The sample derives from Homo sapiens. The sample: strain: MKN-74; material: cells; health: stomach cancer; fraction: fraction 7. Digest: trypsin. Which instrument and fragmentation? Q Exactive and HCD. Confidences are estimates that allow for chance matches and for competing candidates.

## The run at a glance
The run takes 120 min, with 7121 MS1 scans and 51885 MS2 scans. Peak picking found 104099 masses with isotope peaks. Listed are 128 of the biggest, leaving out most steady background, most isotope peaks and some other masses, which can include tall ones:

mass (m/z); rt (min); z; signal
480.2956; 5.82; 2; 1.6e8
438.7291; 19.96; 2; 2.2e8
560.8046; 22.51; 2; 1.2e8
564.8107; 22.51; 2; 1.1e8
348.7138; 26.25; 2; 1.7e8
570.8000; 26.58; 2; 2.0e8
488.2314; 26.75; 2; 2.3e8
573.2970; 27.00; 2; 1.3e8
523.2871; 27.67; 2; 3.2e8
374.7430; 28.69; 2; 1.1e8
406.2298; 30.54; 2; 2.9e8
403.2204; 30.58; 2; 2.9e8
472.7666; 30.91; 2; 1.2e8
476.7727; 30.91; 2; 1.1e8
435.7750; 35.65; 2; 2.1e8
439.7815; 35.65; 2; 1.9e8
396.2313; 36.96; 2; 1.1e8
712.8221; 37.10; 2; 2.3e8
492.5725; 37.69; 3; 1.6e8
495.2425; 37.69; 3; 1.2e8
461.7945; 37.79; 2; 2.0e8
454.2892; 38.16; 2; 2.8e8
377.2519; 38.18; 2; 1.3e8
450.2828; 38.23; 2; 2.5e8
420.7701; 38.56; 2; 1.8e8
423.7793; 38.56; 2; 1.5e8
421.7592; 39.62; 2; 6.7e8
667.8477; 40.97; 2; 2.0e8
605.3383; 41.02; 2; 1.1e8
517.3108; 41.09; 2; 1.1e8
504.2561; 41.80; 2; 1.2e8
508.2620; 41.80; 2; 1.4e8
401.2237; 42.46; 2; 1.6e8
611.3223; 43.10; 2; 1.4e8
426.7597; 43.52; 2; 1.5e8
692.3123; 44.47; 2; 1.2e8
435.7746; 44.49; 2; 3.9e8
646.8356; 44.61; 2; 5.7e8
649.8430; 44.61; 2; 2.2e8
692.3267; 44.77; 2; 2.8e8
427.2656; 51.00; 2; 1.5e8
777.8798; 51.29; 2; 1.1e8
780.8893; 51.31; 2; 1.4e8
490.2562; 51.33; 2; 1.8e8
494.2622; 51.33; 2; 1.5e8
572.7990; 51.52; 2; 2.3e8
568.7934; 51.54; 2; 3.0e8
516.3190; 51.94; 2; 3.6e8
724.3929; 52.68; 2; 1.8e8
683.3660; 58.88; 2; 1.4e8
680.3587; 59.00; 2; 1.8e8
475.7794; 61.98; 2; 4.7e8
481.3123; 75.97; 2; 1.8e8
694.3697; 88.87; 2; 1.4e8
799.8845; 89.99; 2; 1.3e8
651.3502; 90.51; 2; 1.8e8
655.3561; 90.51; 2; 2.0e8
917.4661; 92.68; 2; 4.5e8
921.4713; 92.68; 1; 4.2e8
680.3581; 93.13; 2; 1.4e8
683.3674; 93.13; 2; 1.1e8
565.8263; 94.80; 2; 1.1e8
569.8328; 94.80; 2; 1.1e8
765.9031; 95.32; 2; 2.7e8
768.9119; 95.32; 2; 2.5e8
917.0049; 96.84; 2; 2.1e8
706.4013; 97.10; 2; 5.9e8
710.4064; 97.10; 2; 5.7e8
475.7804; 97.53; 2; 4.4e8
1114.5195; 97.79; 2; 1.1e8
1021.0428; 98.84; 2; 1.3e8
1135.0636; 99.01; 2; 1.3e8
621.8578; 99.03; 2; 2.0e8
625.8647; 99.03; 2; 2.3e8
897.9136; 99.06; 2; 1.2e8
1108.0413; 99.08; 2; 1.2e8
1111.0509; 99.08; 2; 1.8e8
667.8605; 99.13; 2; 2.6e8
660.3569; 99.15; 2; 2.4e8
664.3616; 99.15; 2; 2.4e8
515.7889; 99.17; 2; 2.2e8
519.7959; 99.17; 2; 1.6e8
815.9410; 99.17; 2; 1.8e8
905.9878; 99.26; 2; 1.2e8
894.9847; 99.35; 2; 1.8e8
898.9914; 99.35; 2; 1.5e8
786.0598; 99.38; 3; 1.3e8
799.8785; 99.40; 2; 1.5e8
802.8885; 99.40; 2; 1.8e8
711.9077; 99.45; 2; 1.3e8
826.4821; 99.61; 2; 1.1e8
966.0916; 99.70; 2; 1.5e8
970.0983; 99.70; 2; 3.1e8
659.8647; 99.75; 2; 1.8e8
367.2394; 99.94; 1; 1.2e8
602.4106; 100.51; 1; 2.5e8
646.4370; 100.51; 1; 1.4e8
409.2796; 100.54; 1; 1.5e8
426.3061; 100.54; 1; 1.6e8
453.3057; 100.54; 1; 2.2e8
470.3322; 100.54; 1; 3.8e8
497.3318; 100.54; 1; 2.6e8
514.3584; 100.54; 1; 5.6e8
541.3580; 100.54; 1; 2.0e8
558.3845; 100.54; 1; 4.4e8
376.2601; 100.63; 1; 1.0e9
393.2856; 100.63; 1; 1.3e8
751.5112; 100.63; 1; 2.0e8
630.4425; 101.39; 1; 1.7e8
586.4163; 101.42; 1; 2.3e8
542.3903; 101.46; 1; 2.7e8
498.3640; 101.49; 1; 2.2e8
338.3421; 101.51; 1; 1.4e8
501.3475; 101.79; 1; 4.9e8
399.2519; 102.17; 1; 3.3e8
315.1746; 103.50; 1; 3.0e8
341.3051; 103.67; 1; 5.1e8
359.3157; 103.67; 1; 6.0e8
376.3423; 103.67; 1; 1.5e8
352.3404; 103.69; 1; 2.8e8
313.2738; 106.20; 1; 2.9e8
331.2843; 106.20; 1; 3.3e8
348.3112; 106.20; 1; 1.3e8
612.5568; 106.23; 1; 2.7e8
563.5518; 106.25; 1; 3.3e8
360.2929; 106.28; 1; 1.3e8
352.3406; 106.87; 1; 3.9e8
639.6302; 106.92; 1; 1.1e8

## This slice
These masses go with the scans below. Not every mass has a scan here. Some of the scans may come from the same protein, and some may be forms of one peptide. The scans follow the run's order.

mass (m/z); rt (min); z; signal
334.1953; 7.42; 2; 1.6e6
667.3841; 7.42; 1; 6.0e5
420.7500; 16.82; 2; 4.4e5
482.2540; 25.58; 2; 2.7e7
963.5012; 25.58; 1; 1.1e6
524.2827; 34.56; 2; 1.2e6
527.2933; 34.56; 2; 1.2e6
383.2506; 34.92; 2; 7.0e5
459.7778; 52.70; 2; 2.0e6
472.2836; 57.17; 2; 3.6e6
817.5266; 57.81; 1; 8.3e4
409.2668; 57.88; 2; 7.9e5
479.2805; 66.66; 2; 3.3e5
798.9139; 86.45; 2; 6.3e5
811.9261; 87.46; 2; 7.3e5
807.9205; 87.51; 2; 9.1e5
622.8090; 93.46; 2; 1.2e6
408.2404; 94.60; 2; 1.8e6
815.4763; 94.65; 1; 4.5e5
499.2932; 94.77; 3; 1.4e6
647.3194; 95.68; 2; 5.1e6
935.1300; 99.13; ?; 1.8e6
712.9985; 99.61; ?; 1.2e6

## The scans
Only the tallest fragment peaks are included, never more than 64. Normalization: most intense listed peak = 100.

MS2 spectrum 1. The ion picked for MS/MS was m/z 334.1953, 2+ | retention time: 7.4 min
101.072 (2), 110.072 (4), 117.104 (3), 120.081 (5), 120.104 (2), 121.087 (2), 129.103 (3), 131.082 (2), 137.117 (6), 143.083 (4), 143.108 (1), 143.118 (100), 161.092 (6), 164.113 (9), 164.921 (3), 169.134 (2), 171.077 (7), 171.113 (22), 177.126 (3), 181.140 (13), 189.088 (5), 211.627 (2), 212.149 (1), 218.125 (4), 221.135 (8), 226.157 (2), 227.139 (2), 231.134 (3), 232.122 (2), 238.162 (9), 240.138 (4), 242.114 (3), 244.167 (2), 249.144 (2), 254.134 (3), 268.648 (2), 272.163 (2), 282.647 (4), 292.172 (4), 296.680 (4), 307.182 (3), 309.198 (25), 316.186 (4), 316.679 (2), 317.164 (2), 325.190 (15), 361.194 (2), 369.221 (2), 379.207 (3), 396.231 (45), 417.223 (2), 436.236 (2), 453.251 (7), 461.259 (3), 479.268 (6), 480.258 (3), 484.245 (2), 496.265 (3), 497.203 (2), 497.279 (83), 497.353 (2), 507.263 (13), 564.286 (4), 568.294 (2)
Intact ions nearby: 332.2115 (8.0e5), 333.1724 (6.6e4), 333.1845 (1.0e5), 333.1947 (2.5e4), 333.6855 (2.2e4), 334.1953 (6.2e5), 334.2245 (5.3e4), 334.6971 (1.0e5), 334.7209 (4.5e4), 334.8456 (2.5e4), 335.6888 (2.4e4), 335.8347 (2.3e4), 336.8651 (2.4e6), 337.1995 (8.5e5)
Peak identities: 143.118 [a2] | 161.092 [internal TS-CO] | 164.113 [y1-NH3] | 171.077 [internal TS-H2O] | 171.113 [b2] | 181.140 [y1] | 189.088 [internal TS] | 221.135 [y2-NH3] | 238.162 [y2] | 240.138 [y5-H2O^2] | 244.167 [a3] | 249.144 [y5^2] | 272.163 [b3] | 292.172 [y3-NH3] | 296.680 [y6-H2O^2] | 309.198 [y3] | 325.190 [prec-H2O^2] | 379.207 [y4-NH3] | 396.231 [y4] | 479.268 [y5-H2O] | 497.279 [y5]
Match: GLTSAGR[+6.0201], probability 99%
Source protein: Large ribosomal subunit protein eL15 (RPL15, P61313)

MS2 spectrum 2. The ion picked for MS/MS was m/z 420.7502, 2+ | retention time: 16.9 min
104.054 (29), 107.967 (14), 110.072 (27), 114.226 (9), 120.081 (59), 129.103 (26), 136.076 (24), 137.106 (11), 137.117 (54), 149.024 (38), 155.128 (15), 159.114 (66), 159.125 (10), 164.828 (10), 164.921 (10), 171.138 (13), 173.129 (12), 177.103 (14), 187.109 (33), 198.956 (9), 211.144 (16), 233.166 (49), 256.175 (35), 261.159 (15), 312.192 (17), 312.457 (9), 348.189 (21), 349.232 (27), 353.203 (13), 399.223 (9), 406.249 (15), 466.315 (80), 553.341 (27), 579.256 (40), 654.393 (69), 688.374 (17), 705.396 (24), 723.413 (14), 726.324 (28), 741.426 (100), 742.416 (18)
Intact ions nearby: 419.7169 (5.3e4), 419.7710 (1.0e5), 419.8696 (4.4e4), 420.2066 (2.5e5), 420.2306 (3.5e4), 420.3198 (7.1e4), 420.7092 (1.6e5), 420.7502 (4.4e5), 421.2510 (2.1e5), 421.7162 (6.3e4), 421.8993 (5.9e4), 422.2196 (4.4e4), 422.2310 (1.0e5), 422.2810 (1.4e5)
Peak identities: 137.117 [y1-H2O] | 155.128 [y1] | 159.114 [a2] | 187.109 [b2] | 256.175 [y2] | 312.192 [internal PLT] | 399.223 [internal TSPL] | 466.315 [y4] | 553.341 [y5] | 654.393 [y6] | 723.413 [y7-H2O] | 741.426 [y7]
Match: VSTSPLTK[+8.0142], probability 99%
Source protein: Thioredoxin-related transmembrane protein 2 (TMX2, Q9Y320)

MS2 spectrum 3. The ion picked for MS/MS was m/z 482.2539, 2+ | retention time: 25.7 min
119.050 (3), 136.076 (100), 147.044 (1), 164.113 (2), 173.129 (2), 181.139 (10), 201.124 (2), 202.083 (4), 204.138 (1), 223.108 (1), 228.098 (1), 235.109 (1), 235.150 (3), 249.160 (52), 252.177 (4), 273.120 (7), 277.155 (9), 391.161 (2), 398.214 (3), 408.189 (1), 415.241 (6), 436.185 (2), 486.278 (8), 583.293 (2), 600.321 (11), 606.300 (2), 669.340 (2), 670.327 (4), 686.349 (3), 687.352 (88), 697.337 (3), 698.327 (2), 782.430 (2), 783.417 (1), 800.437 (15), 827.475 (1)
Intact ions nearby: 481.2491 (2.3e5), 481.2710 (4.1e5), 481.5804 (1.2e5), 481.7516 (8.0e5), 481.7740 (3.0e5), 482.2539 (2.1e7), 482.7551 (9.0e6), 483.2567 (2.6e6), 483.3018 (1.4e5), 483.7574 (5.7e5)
Peak identities: 136.076 [immonium Y] | 164.113 [y1-NH3] | 173.129 [internal LS-CO] | 181.139 [y1] | 201.124 [internal LS] | 202.083 [internal SN] | 235.109 [internal AY] | 235.150 [y2-NH3] | 249.160 [a2] | 252.177 [y2] | 273.120 [internal SNA] | 277.155 [b2] | 398.214 [y3-NH3] | 415.241 [y3] | 436.185 [internal SNAY] | 486.278 [y4] | 583.293 [y5-NH3] | 600.321 [y5] | 669.340 [y6-H2O] | 670.327 [y6-NH3] | 687.352 [y6] | 782.430 [y7-H2O] | 783.417 [y7-NH3] | 800.437 [y7]
Match: YLSNAYAR[+6.0201], probability 99%
Source protein: Chloride intracellular channel protein 1 (CLIC1, O00299)

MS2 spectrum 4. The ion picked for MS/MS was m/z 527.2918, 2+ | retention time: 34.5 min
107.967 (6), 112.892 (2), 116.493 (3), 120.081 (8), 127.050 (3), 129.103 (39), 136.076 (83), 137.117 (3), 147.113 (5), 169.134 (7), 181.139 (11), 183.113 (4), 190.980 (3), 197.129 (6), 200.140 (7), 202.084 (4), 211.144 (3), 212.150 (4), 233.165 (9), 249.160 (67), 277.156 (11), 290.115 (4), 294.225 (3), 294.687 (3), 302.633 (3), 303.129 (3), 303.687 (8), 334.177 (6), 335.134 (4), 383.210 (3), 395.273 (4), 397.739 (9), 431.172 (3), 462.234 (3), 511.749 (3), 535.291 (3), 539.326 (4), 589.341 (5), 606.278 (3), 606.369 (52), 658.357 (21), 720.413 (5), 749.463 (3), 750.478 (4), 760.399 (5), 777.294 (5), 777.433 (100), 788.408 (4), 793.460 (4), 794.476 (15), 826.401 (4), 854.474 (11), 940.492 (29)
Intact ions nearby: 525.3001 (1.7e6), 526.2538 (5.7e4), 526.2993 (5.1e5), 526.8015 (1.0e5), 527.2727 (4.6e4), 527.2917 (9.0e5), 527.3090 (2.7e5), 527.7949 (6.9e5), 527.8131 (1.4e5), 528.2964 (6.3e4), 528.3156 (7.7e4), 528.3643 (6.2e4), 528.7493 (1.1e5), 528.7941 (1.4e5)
Peak identities: 136.076 [immonium Y] | 181.139 [y1] | 249.160 [a2] | 277.156 [b2] | 294.225 [y2] | 303.687 [y5^2] | 334.177 [b3] | 335.134 [internal YGN] | 395.273 [y3] | 462.234 [y8-NH3^2] | 589.341 [y5-NH3] | 606.369 [y5] | 720.413 [y6] | 760.399 [y7-NH3] | 777.433 [y7] | 940.492 [y8]
Match: LYGNPNTLR[+6.0201], probability 99%
Source protein: Tubulin-specific chaperone C (TBCC, Q15814)

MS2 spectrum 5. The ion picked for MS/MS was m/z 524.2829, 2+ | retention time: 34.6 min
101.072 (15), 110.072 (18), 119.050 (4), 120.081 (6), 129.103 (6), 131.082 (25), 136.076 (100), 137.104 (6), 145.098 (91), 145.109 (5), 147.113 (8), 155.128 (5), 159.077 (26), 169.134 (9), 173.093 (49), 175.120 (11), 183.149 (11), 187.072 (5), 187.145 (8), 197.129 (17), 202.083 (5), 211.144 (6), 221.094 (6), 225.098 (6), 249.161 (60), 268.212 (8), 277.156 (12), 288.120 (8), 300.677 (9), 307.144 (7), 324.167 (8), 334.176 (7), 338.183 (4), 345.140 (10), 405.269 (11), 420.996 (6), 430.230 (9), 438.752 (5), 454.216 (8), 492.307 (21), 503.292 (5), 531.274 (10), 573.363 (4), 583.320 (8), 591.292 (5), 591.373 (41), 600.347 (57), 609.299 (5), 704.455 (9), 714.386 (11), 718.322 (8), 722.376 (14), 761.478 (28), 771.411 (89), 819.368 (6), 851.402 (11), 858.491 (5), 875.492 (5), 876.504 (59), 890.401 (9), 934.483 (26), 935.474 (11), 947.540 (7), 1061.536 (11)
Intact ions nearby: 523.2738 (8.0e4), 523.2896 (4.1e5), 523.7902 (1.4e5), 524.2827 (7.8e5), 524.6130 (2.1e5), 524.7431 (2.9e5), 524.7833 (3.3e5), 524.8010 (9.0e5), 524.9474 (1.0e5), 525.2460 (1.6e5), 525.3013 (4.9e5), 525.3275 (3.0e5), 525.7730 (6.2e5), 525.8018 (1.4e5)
Against scan 4, this peptide measures about 6.02 Da lighter. The peaks in common include that scan's b2 and b3. Shifted by that mass, divided by the ion's charge: that scan's y1 to 175.120, y5 to 600.347, y5^2 to 300.677, y6 to 714.386, y7 to 771.411.
Peak identities: 136.076 [immonium Y] | 175.120 [y1] | 249.161 [a2] | 277.156 [b2] | 300.677 [y5^2] | 334.176 [b3] | 503.292 [y4] | 583.320 [y5-NH3] | 600.347 [y5] | 714.386 [y6] | 771.411 [y7] | 934.483 [y8]
Match: LYGNPNTLR, probability 99%
Source protein: Tubulin-specific chaperone C (TBCC, Q15814)

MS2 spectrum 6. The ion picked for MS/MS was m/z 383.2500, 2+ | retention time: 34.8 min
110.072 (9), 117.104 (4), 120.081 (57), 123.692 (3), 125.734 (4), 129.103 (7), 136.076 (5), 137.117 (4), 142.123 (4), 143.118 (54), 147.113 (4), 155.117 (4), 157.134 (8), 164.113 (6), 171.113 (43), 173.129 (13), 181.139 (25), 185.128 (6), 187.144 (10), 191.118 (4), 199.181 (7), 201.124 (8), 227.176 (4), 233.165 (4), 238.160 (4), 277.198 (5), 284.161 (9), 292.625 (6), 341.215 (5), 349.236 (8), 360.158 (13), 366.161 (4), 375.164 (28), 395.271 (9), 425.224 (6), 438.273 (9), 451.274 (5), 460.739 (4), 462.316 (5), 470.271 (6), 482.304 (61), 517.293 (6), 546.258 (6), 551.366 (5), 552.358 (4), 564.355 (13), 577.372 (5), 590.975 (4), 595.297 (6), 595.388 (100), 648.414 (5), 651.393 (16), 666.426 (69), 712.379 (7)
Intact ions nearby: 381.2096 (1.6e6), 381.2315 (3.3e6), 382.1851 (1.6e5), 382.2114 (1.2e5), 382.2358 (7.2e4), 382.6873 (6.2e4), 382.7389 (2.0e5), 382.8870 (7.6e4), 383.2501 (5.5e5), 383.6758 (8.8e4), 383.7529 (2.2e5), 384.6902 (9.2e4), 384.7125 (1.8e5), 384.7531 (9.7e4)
Peak identities: 143.118 [a2] | 157.134 [internal AL-CO] | 164.113 [y1-NH3] | 171.113 [b2] | 173.129 [internal LS-CO] | 181.139 [y1] | 185.128 [internal AL] | 201.124 [internal LS] | 277.198 [y2-NH3] | 395.271 [y3] | 482.304 [y4] | 577.372 [y5-H2O] | 595.388 [y5] | 648.414 [y6-H2O] | 666.426 [y6]
Match: VALSTLR[+6.0201], probability 99%
Source protein: Ribonuclease P protein subunit p40 (RPP40, O75818)

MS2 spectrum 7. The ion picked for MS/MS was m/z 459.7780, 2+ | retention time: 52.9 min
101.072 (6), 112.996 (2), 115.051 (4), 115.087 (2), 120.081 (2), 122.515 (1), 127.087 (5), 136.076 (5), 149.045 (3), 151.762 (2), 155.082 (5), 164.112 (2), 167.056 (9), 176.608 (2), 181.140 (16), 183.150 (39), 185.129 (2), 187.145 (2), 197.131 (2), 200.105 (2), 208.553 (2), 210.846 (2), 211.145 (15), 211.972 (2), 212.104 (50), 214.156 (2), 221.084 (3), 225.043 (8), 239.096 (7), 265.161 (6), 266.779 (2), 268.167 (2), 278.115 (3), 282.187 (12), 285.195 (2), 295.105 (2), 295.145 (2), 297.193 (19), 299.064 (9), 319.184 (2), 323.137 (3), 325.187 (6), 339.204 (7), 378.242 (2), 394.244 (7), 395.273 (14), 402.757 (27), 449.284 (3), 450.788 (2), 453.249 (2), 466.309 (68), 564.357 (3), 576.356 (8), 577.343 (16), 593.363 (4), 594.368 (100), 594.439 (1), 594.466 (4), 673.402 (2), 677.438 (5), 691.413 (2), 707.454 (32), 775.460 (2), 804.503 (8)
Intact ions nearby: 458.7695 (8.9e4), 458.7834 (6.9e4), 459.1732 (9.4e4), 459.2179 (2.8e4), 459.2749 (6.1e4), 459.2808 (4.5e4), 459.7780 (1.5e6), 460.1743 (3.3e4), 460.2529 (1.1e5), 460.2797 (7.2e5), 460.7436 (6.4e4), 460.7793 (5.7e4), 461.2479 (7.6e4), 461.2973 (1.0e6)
Peak identities: 101.072 [immonium Q] | 115.051 [b2] | 127.087 [internal GP-CO] | 155.082 [internal GP] | 164.112 [y1-NH3] | 181.140 [y1] | 183.150 [internal PL-CO] | 185.129 [internal AL] | 200.105 [internal QA] | 211.145 [internal PL] | 212.104 [b3] | 265.161 [y2-NH3] | 268.167 [internal GPL] | 282.187 [y2] | 297.193 [a4] | 325.187 [b4] | 339.204 [internal PLQ] | 378.242 [y3-NH3] | 394.244 [y7-NH3^2] | 395.273 [y3] | 402.757 [y7^2] | 449.284 [y4-NH3] | 453.249 [b5] | 466.309 [y4] | 576.356 [y5-H2O] | 577.343 [y5-NH3] | 594.368 [y5] | 707.454 [y6] | 804.503 [y7]
Match: GGPLQALTR[+6.0201], probability 99%
Source protein: Lamina-associated polypeptide 2, isoforms beta/gamma (TMPO, P42167)

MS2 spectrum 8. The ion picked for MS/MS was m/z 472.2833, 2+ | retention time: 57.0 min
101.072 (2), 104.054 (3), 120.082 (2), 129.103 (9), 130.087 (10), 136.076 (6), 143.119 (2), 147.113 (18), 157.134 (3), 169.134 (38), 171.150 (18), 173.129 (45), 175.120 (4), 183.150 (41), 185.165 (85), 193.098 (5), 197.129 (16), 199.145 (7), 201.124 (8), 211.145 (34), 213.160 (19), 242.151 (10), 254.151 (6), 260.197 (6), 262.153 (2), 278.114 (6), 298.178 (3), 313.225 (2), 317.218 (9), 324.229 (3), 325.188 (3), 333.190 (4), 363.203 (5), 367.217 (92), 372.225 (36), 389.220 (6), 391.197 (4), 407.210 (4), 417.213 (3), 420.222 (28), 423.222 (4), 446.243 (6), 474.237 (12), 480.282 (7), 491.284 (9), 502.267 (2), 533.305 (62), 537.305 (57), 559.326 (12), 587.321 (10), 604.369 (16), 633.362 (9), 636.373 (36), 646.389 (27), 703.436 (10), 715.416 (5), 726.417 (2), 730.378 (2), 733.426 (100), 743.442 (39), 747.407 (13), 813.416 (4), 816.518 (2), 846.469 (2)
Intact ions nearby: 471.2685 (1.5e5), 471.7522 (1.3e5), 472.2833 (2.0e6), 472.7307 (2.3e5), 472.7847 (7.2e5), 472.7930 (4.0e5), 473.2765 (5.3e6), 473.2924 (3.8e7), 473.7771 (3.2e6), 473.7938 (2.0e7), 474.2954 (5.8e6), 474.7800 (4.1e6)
Peak identities: 173.129 [a2] | 175.120 [y1] | 201.124 [b2] | 262.153 [y2] | 298.178 [b3] | 324.229 [internal LPL] | 333.190 [y3] | 372.225 [y7^2] | 420.222 [y4] | 533.305 [y5] | 646.389 [y6] | 726.417 [y7-NH3] | 743.442 [y7]
Match: SLPLISASR, probability 99%
Source protein: Rho guanine nucleotide exchange factor 16 (ARHGEF16, Q5VV41)
Another precursor seems to contribute: VVNPLFEK, 2+, precursor 473.28. Ions: 147.113 [y1] | 199.145 [b2] | 423.222 [y3] | 633.362 [y5] | 747.407 [y6] | 846.469 [y7]

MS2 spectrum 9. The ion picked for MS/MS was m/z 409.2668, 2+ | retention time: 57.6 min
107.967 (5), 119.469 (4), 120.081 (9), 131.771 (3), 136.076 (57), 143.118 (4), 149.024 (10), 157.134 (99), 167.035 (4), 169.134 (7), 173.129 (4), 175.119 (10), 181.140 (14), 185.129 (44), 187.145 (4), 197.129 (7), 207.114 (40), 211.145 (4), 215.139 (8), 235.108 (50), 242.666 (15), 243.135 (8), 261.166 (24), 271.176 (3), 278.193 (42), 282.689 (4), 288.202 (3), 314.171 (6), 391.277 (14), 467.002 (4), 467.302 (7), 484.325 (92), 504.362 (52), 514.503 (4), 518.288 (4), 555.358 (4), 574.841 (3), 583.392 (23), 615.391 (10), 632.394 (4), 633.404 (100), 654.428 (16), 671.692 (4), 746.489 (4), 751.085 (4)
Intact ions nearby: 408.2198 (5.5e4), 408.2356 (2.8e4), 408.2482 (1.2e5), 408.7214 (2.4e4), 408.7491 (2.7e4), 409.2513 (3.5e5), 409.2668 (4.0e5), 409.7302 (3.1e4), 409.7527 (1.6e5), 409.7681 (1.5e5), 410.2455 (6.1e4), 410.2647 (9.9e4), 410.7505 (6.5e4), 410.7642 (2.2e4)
Peak identities: 157.134 [a2] | 181.140 [y1] | 185.129 [b2] | 211.145 [internal IP] | 215.139 [internal LE-CO] | 243.135 [internal LE] | 261.166 [y2-NH3] | 278.193 [y2] | 314.171 [b3] | 391.277 [y3] | 504.362 [y4] | 615.391 [y5-H2O] | 633.404 [y5] | 746.489 [y6]
Match: ALEIIPR[+6.0201], probability 95%
Source protein: T-complex protein 1 subunit eta (CCT7, Q99832) (or a close relative)

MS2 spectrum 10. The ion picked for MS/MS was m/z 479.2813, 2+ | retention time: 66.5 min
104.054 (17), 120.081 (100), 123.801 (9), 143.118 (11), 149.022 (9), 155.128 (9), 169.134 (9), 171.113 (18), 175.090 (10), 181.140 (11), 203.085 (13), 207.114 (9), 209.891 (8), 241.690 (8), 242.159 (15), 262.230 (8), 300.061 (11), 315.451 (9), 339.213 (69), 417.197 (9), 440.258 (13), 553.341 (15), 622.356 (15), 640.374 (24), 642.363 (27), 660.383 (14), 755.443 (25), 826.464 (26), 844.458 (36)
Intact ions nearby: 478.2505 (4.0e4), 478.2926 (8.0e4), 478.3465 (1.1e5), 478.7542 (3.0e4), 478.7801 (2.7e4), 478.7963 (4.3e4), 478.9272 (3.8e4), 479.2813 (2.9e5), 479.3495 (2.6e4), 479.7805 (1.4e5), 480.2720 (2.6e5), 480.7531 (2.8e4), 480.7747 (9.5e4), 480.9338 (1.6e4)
Peak identities: 120.081 [immonium F] | 143.118 [a2] | 155.128 [y1] | 171.113 [b2] | 242.159 [y2] | 339.213 [y3] | 440.258 [y4] | 553.341 [y5] | 622.356 [y6-H2O] | 640.374 [y6] | 826.464 [y8-H2O] | 844.458 [y8]
Match: LGFSLTPSK[+8.0142], probability 99%
Source protein: Coilin (COIL, P38432)

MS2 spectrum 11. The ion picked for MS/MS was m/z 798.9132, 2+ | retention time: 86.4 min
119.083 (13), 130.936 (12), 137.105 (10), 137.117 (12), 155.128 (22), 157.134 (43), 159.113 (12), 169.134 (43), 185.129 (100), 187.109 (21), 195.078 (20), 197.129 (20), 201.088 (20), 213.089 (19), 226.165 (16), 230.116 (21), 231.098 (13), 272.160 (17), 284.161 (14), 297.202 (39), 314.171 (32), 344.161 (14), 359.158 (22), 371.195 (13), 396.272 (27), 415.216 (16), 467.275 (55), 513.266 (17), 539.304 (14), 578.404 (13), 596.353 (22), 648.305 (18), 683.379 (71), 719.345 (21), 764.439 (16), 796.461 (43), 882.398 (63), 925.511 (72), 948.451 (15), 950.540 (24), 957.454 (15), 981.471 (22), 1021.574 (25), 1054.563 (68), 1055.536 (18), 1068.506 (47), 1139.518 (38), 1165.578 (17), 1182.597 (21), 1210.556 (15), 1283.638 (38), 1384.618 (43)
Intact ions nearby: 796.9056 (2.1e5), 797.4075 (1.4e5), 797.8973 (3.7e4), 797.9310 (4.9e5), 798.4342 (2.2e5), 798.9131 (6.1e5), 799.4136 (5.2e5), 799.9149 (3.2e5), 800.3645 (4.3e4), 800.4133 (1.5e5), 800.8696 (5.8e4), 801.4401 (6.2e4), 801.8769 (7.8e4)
Peak identities: 137.117 [y1-H2O] | 155.128 [y1] | 157.134 [a2] | 185.129 [b2] | 201.088 [internal AE] | 213.089 [internal ET-H2O] | 226.165 [y2] | 230.116 [internal TQ] | 231.098 [internal ET] | 272.160 [internal ISA] | 297.202 [y3] | 314.171 [b3] | 359.158 [internal ETQ] | 371.195 [internal AEVA] | 396.272 [y4] | 415.216 [b4] | 596.353 [y6] | 683.379 [y7] | 796.461 [y8] | 925.511 [y9] | 1054.563 [y10] | 1165.578 [y11-NH3] | 1182.597 [y11] | 1283.638 [y12]
Match: LAETQEEISAEVAAK[+8.0142], probability 99%
Source protein: Putative RNA-binding protein Luc7-like 2 (LUC7L2, Q9Y383)

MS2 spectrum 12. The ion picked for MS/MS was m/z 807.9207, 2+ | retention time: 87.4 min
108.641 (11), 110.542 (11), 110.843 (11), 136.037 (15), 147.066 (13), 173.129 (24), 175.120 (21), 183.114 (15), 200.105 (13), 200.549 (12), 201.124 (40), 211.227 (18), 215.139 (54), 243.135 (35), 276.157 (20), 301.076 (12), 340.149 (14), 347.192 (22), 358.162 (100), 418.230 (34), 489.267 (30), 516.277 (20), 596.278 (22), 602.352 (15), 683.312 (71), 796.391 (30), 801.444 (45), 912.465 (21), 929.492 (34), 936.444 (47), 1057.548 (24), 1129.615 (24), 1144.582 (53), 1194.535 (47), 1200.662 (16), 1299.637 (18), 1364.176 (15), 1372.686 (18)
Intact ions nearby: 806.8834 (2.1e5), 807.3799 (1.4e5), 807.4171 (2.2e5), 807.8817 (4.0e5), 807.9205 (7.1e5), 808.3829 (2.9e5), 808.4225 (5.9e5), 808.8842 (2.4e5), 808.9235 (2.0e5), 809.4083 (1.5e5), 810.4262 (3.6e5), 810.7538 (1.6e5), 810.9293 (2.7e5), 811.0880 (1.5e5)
Peak identities: 173.129 [internal LS-CO] | 183.114 [internal LS-H2O] | 201.124 [internal LS] | 215.139 [a2] | 243.135 [b2] | 276.157 [y2] | 340.149 [b3-H2O] | 347.192 [y3] | 358.162 [b3] | 418.230 [y4] | 489.267 [y5] | 602.352 [y6] | 796.391 [b7-H2O] | 801.444 [y8] | 912.465 [y9-NH3] | 929.492 [y9] | 1057.548 [y10] | 1144.582 [y11] | 1372.686 [y13]
Match: IEDLSQQAQLAAAEK, probability 99%
Source protein: Nascent polypeptide-associated complex subunit alpha (NACA, Q13765)

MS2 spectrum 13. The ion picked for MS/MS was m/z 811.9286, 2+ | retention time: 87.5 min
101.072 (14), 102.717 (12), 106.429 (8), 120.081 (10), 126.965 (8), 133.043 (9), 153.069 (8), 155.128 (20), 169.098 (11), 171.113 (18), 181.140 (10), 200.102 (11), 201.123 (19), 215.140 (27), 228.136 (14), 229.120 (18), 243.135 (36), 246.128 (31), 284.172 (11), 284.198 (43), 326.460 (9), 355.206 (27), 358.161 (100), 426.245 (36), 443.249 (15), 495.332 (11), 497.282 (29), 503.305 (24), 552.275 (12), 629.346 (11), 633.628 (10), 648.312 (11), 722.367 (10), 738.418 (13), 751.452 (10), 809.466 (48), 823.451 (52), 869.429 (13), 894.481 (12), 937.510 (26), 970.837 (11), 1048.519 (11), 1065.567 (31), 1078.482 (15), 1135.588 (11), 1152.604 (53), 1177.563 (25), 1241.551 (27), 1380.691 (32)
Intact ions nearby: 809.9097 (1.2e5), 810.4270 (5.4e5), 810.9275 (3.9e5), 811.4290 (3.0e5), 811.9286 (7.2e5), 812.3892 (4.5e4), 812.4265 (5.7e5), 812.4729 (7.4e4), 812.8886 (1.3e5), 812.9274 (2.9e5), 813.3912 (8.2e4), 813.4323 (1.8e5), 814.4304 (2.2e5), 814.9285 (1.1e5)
Compared with scan 12, the neutral mass is about 8.02 Da heavier. The peaks in common include scan 12's b2 and b3. Moved by the same mass: that scan's y2 to 284.172, y3 to 355.206, y4 to 426.245, y5 to 497.282, y8 to 809.466.
Peak identities: 101.072 [immonium Q] | 155.128 [y1] | 200.102 [internal QA] | 201.123 [internal LS] | 215.140 [a2] | 229.120 [internal DL] | 243.135 [b2] | 284.172 [y2] | 355.206 [y3] | 358.161 [b3] | 426.245 [y4] | 497.282 [y5] | 738.418 [y7] | 809.466 [y8] | 937.510 [y9] | 1065.567 [y10] | 1135.588 [y11-NH3] | 1152.604 [y11]
Match: IEDLSQQAQLAAAEK[+8.0142], probability 99%
Source protein: Nascent polypeptide-associated complex subunit alpha (NACA, Q13765)

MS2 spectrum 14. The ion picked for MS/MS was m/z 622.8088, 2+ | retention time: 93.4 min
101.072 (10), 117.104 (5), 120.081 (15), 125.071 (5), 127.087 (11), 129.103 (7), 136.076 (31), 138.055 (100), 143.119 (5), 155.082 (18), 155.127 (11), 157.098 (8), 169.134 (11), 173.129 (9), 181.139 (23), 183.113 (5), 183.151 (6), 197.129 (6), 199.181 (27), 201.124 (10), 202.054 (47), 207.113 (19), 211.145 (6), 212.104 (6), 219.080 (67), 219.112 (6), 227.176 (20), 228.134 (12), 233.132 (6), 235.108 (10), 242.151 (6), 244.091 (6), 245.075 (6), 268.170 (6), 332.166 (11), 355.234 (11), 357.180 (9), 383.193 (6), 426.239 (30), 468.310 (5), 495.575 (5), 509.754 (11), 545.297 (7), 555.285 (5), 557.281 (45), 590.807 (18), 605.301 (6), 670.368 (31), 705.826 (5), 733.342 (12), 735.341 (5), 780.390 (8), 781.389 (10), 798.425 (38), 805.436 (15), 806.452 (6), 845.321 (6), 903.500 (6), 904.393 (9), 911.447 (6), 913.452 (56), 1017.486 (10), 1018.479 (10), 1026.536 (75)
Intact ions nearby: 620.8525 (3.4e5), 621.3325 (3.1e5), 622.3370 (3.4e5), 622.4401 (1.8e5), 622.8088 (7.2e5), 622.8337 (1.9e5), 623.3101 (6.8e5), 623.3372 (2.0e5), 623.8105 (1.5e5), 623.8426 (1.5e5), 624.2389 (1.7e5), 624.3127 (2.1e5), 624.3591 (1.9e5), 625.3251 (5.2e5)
Peak identities: 101.072 [immonium Q] | 155.082 [b2-CH4SO] | 181.139 [y1] | 219.080 [b2] | 268.170 [y2] | 332.166 [b3] | 357.180 [internal LDQ] | 383.193 [b4-CH4SO] | 426.239 [y4] | 557.281 [y5] | 590.807 [prec-CH4SO^2] | 670.368 [y6] | 798.425 [y7] | 913.452 [y8] | 1026.536 [y9]
Match: AM[+15.9949]LDQLMGTSR[+6.0201], probability 99%
Source protein: Putative RNA-binding protein Luc7-like 2 (LUC7L2, Q9Y383)

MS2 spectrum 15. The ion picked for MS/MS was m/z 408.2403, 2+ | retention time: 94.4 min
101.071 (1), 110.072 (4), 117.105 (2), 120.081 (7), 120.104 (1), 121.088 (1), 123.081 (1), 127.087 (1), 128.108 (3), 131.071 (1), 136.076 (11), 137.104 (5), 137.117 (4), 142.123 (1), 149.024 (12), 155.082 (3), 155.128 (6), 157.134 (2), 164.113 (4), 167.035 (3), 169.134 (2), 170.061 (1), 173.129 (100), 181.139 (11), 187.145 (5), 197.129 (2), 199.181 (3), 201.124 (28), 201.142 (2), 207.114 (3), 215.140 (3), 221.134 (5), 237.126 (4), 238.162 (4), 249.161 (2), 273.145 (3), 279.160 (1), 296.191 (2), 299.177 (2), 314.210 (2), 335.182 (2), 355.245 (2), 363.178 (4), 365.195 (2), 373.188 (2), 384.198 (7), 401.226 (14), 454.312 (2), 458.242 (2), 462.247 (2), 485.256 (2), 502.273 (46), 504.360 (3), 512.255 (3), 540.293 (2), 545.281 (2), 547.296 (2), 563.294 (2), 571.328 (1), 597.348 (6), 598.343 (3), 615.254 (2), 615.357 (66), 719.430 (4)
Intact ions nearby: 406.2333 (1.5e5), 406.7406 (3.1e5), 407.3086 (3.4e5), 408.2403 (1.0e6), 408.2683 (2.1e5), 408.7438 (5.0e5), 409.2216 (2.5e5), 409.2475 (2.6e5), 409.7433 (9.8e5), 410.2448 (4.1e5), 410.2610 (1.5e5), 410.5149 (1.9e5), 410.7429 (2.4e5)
Peak identities: 136.076 [immonium Y] | 164.113 [y1-NH3] | 173.129 [a2] | 181.139 [y1] | 187.145 [internal LT-CO] | 197.129 [internal LT-H2O] | 201.124 [b2] | 215.140 [internal LT] | 221.134 [y2-NH3] | 238.162 [y2] | 299.177 [y5-H2O^2] | 314.210 [b3] | 384.198 [y3-NH3] | 401.226 [y3] | 502.273 [y4] | 597.348 [y5-H2O] | 615.357 [y5]
Match: SLLTYGR[+6.0201], probability 99%
Source protein: Cytochrome b-c1 complex subunit 1, mitochondrial (UQCRC1, P31930)

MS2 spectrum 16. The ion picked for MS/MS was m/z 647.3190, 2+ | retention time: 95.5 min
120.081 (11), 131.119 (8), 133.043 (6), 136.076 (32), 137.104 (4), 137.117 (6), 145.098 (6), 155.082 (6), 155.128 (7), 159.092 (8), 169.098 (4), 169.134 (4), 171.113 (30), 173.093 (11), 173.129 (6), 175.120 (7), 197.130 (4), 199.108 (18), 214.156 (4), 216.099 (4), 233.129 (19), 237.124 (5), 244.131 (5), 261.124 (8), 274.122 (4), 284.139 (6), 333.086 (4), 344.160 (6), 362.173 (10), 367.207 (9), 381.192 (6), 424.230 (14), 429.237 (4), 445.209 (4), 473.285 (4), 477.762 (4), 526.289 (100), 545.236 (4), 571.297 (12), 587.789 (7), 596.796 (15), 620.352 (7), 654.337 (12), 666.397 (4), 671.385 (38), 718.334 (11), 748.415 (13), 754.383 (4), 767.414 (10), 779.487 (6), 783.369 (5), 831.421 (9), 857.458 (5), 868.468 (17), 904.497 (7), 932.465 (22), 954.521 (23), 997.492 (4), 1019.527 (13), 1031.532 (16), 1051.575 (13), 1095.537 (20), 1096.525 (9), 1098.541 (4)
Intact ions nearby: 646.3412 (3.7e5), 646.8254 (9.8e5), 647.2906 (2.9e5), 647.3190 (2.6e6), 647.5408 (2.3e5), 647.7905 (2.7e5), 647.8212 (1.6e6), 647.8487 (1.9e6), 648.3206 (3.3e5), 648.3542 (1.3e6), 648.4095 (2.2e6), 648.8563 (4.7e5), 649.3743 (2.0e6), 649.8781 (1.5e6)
Peak identities: 120.081 [immonium F] | 136.076 [immonium Y] | 137.117 [y1-H2O] | 155.128 [y1] | 171.113 [a2] | 199.108 [b2] | 344.160 [b3-H2O] | 362.173 [b3] | 367.207 [y3] | 424.230 [y4] | 445.209 [b4-H2O] | 571.297 [y5] | 587.789 [y10-H2O^2] | 596.796 [y10^2] | 654.337 [y6-CH4SO] | 718.334 [y6] | 831.421 [y7] | 868.468 [y8-CH4SO] | 932.465 [y8] | 1031.532 [y9-CH4SO] | 1095.537 [y9]
Match: TPYTIM[+15.9949]FGPDK[+8.0142], probability 99%
Source protein: Calnexin (CANX, P27824)

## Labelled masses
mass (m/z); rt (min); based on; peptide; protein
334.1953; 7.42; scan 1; GLTSAGR[+6.0201]; RPL15
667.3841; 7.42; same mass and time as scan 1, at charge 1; GLTSAGR[+6.0201]; RPL15
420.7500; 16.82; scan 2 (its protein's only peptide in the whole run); VSTSPLTK[+8.0142]; TMX2 (rests on one peptide)
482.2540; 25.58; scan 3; YLSNAYAR[+6.0201]; CLIC1
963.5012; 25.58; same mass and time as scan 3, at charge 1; YLSNAYAR[+6.0201]; CLIC1
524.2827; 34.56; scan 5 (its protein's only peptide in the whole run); LYGNPNTLR; TBCC (rests on one peptide)
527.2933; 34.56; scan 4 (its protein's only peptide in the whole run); LYGNPNTLR[+6.0201]; TBCC (rests on one peptide)
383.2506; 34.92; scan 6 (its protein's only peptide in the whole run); VALSTLR[+6.0201]; RPP40 (rests on one peptide)
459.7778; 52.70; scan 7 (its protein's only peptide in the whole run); GGPLQALTR[+6.0201]; TMPO (rests on one peptide)
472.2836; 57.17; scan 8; SLPLISASR; ARHGEF16
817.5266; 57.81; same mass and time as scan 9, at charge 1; ALEIIPR[+6.0201]; CCT7 (or a close relative)
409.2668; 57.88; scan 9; ALEIIPR[+6.0201]; CCT7 (or a close relative)
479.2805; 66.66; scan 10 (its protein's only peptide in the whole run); LGFSLTPSK[+8.0142]; COIL (rests on one peptide)
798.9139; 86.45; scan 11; LAETQEEISAEVAAK[+8.0142]; LUC7L2
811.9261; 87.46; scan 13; IEDLSQQAQLAAAEK[+8.0142]; NACA
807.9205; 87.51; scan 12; IEDLSQQAQLAAAEK; NACA
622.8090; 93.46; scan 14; AM[+15.9949]LDQLMGTSR[+6.0201]; LUC7L2
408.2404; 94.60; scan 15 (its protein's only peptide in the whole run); SLLTYGR[+6.0201]; UQCRC1 (rests on one peptide)
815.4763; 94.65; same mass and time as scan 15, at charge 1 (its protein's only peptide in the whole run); SLLTYGR[+6.0201]; UQCRC1 (rests on one peptide)
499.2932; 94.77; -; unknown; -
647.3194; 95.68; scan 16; TPYTIM[+15.9949]FGPDK[+8.0142]; CANX
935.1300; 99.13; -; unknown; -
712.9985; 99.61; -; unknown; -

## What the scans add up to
- Scans 11 and 14: 2 peptides of Putative RNA-binding protein Luc7-like 2 (LUC7L2, Q9Y383). These scans cover residues 9-19 and 108-122 of its 392 residues.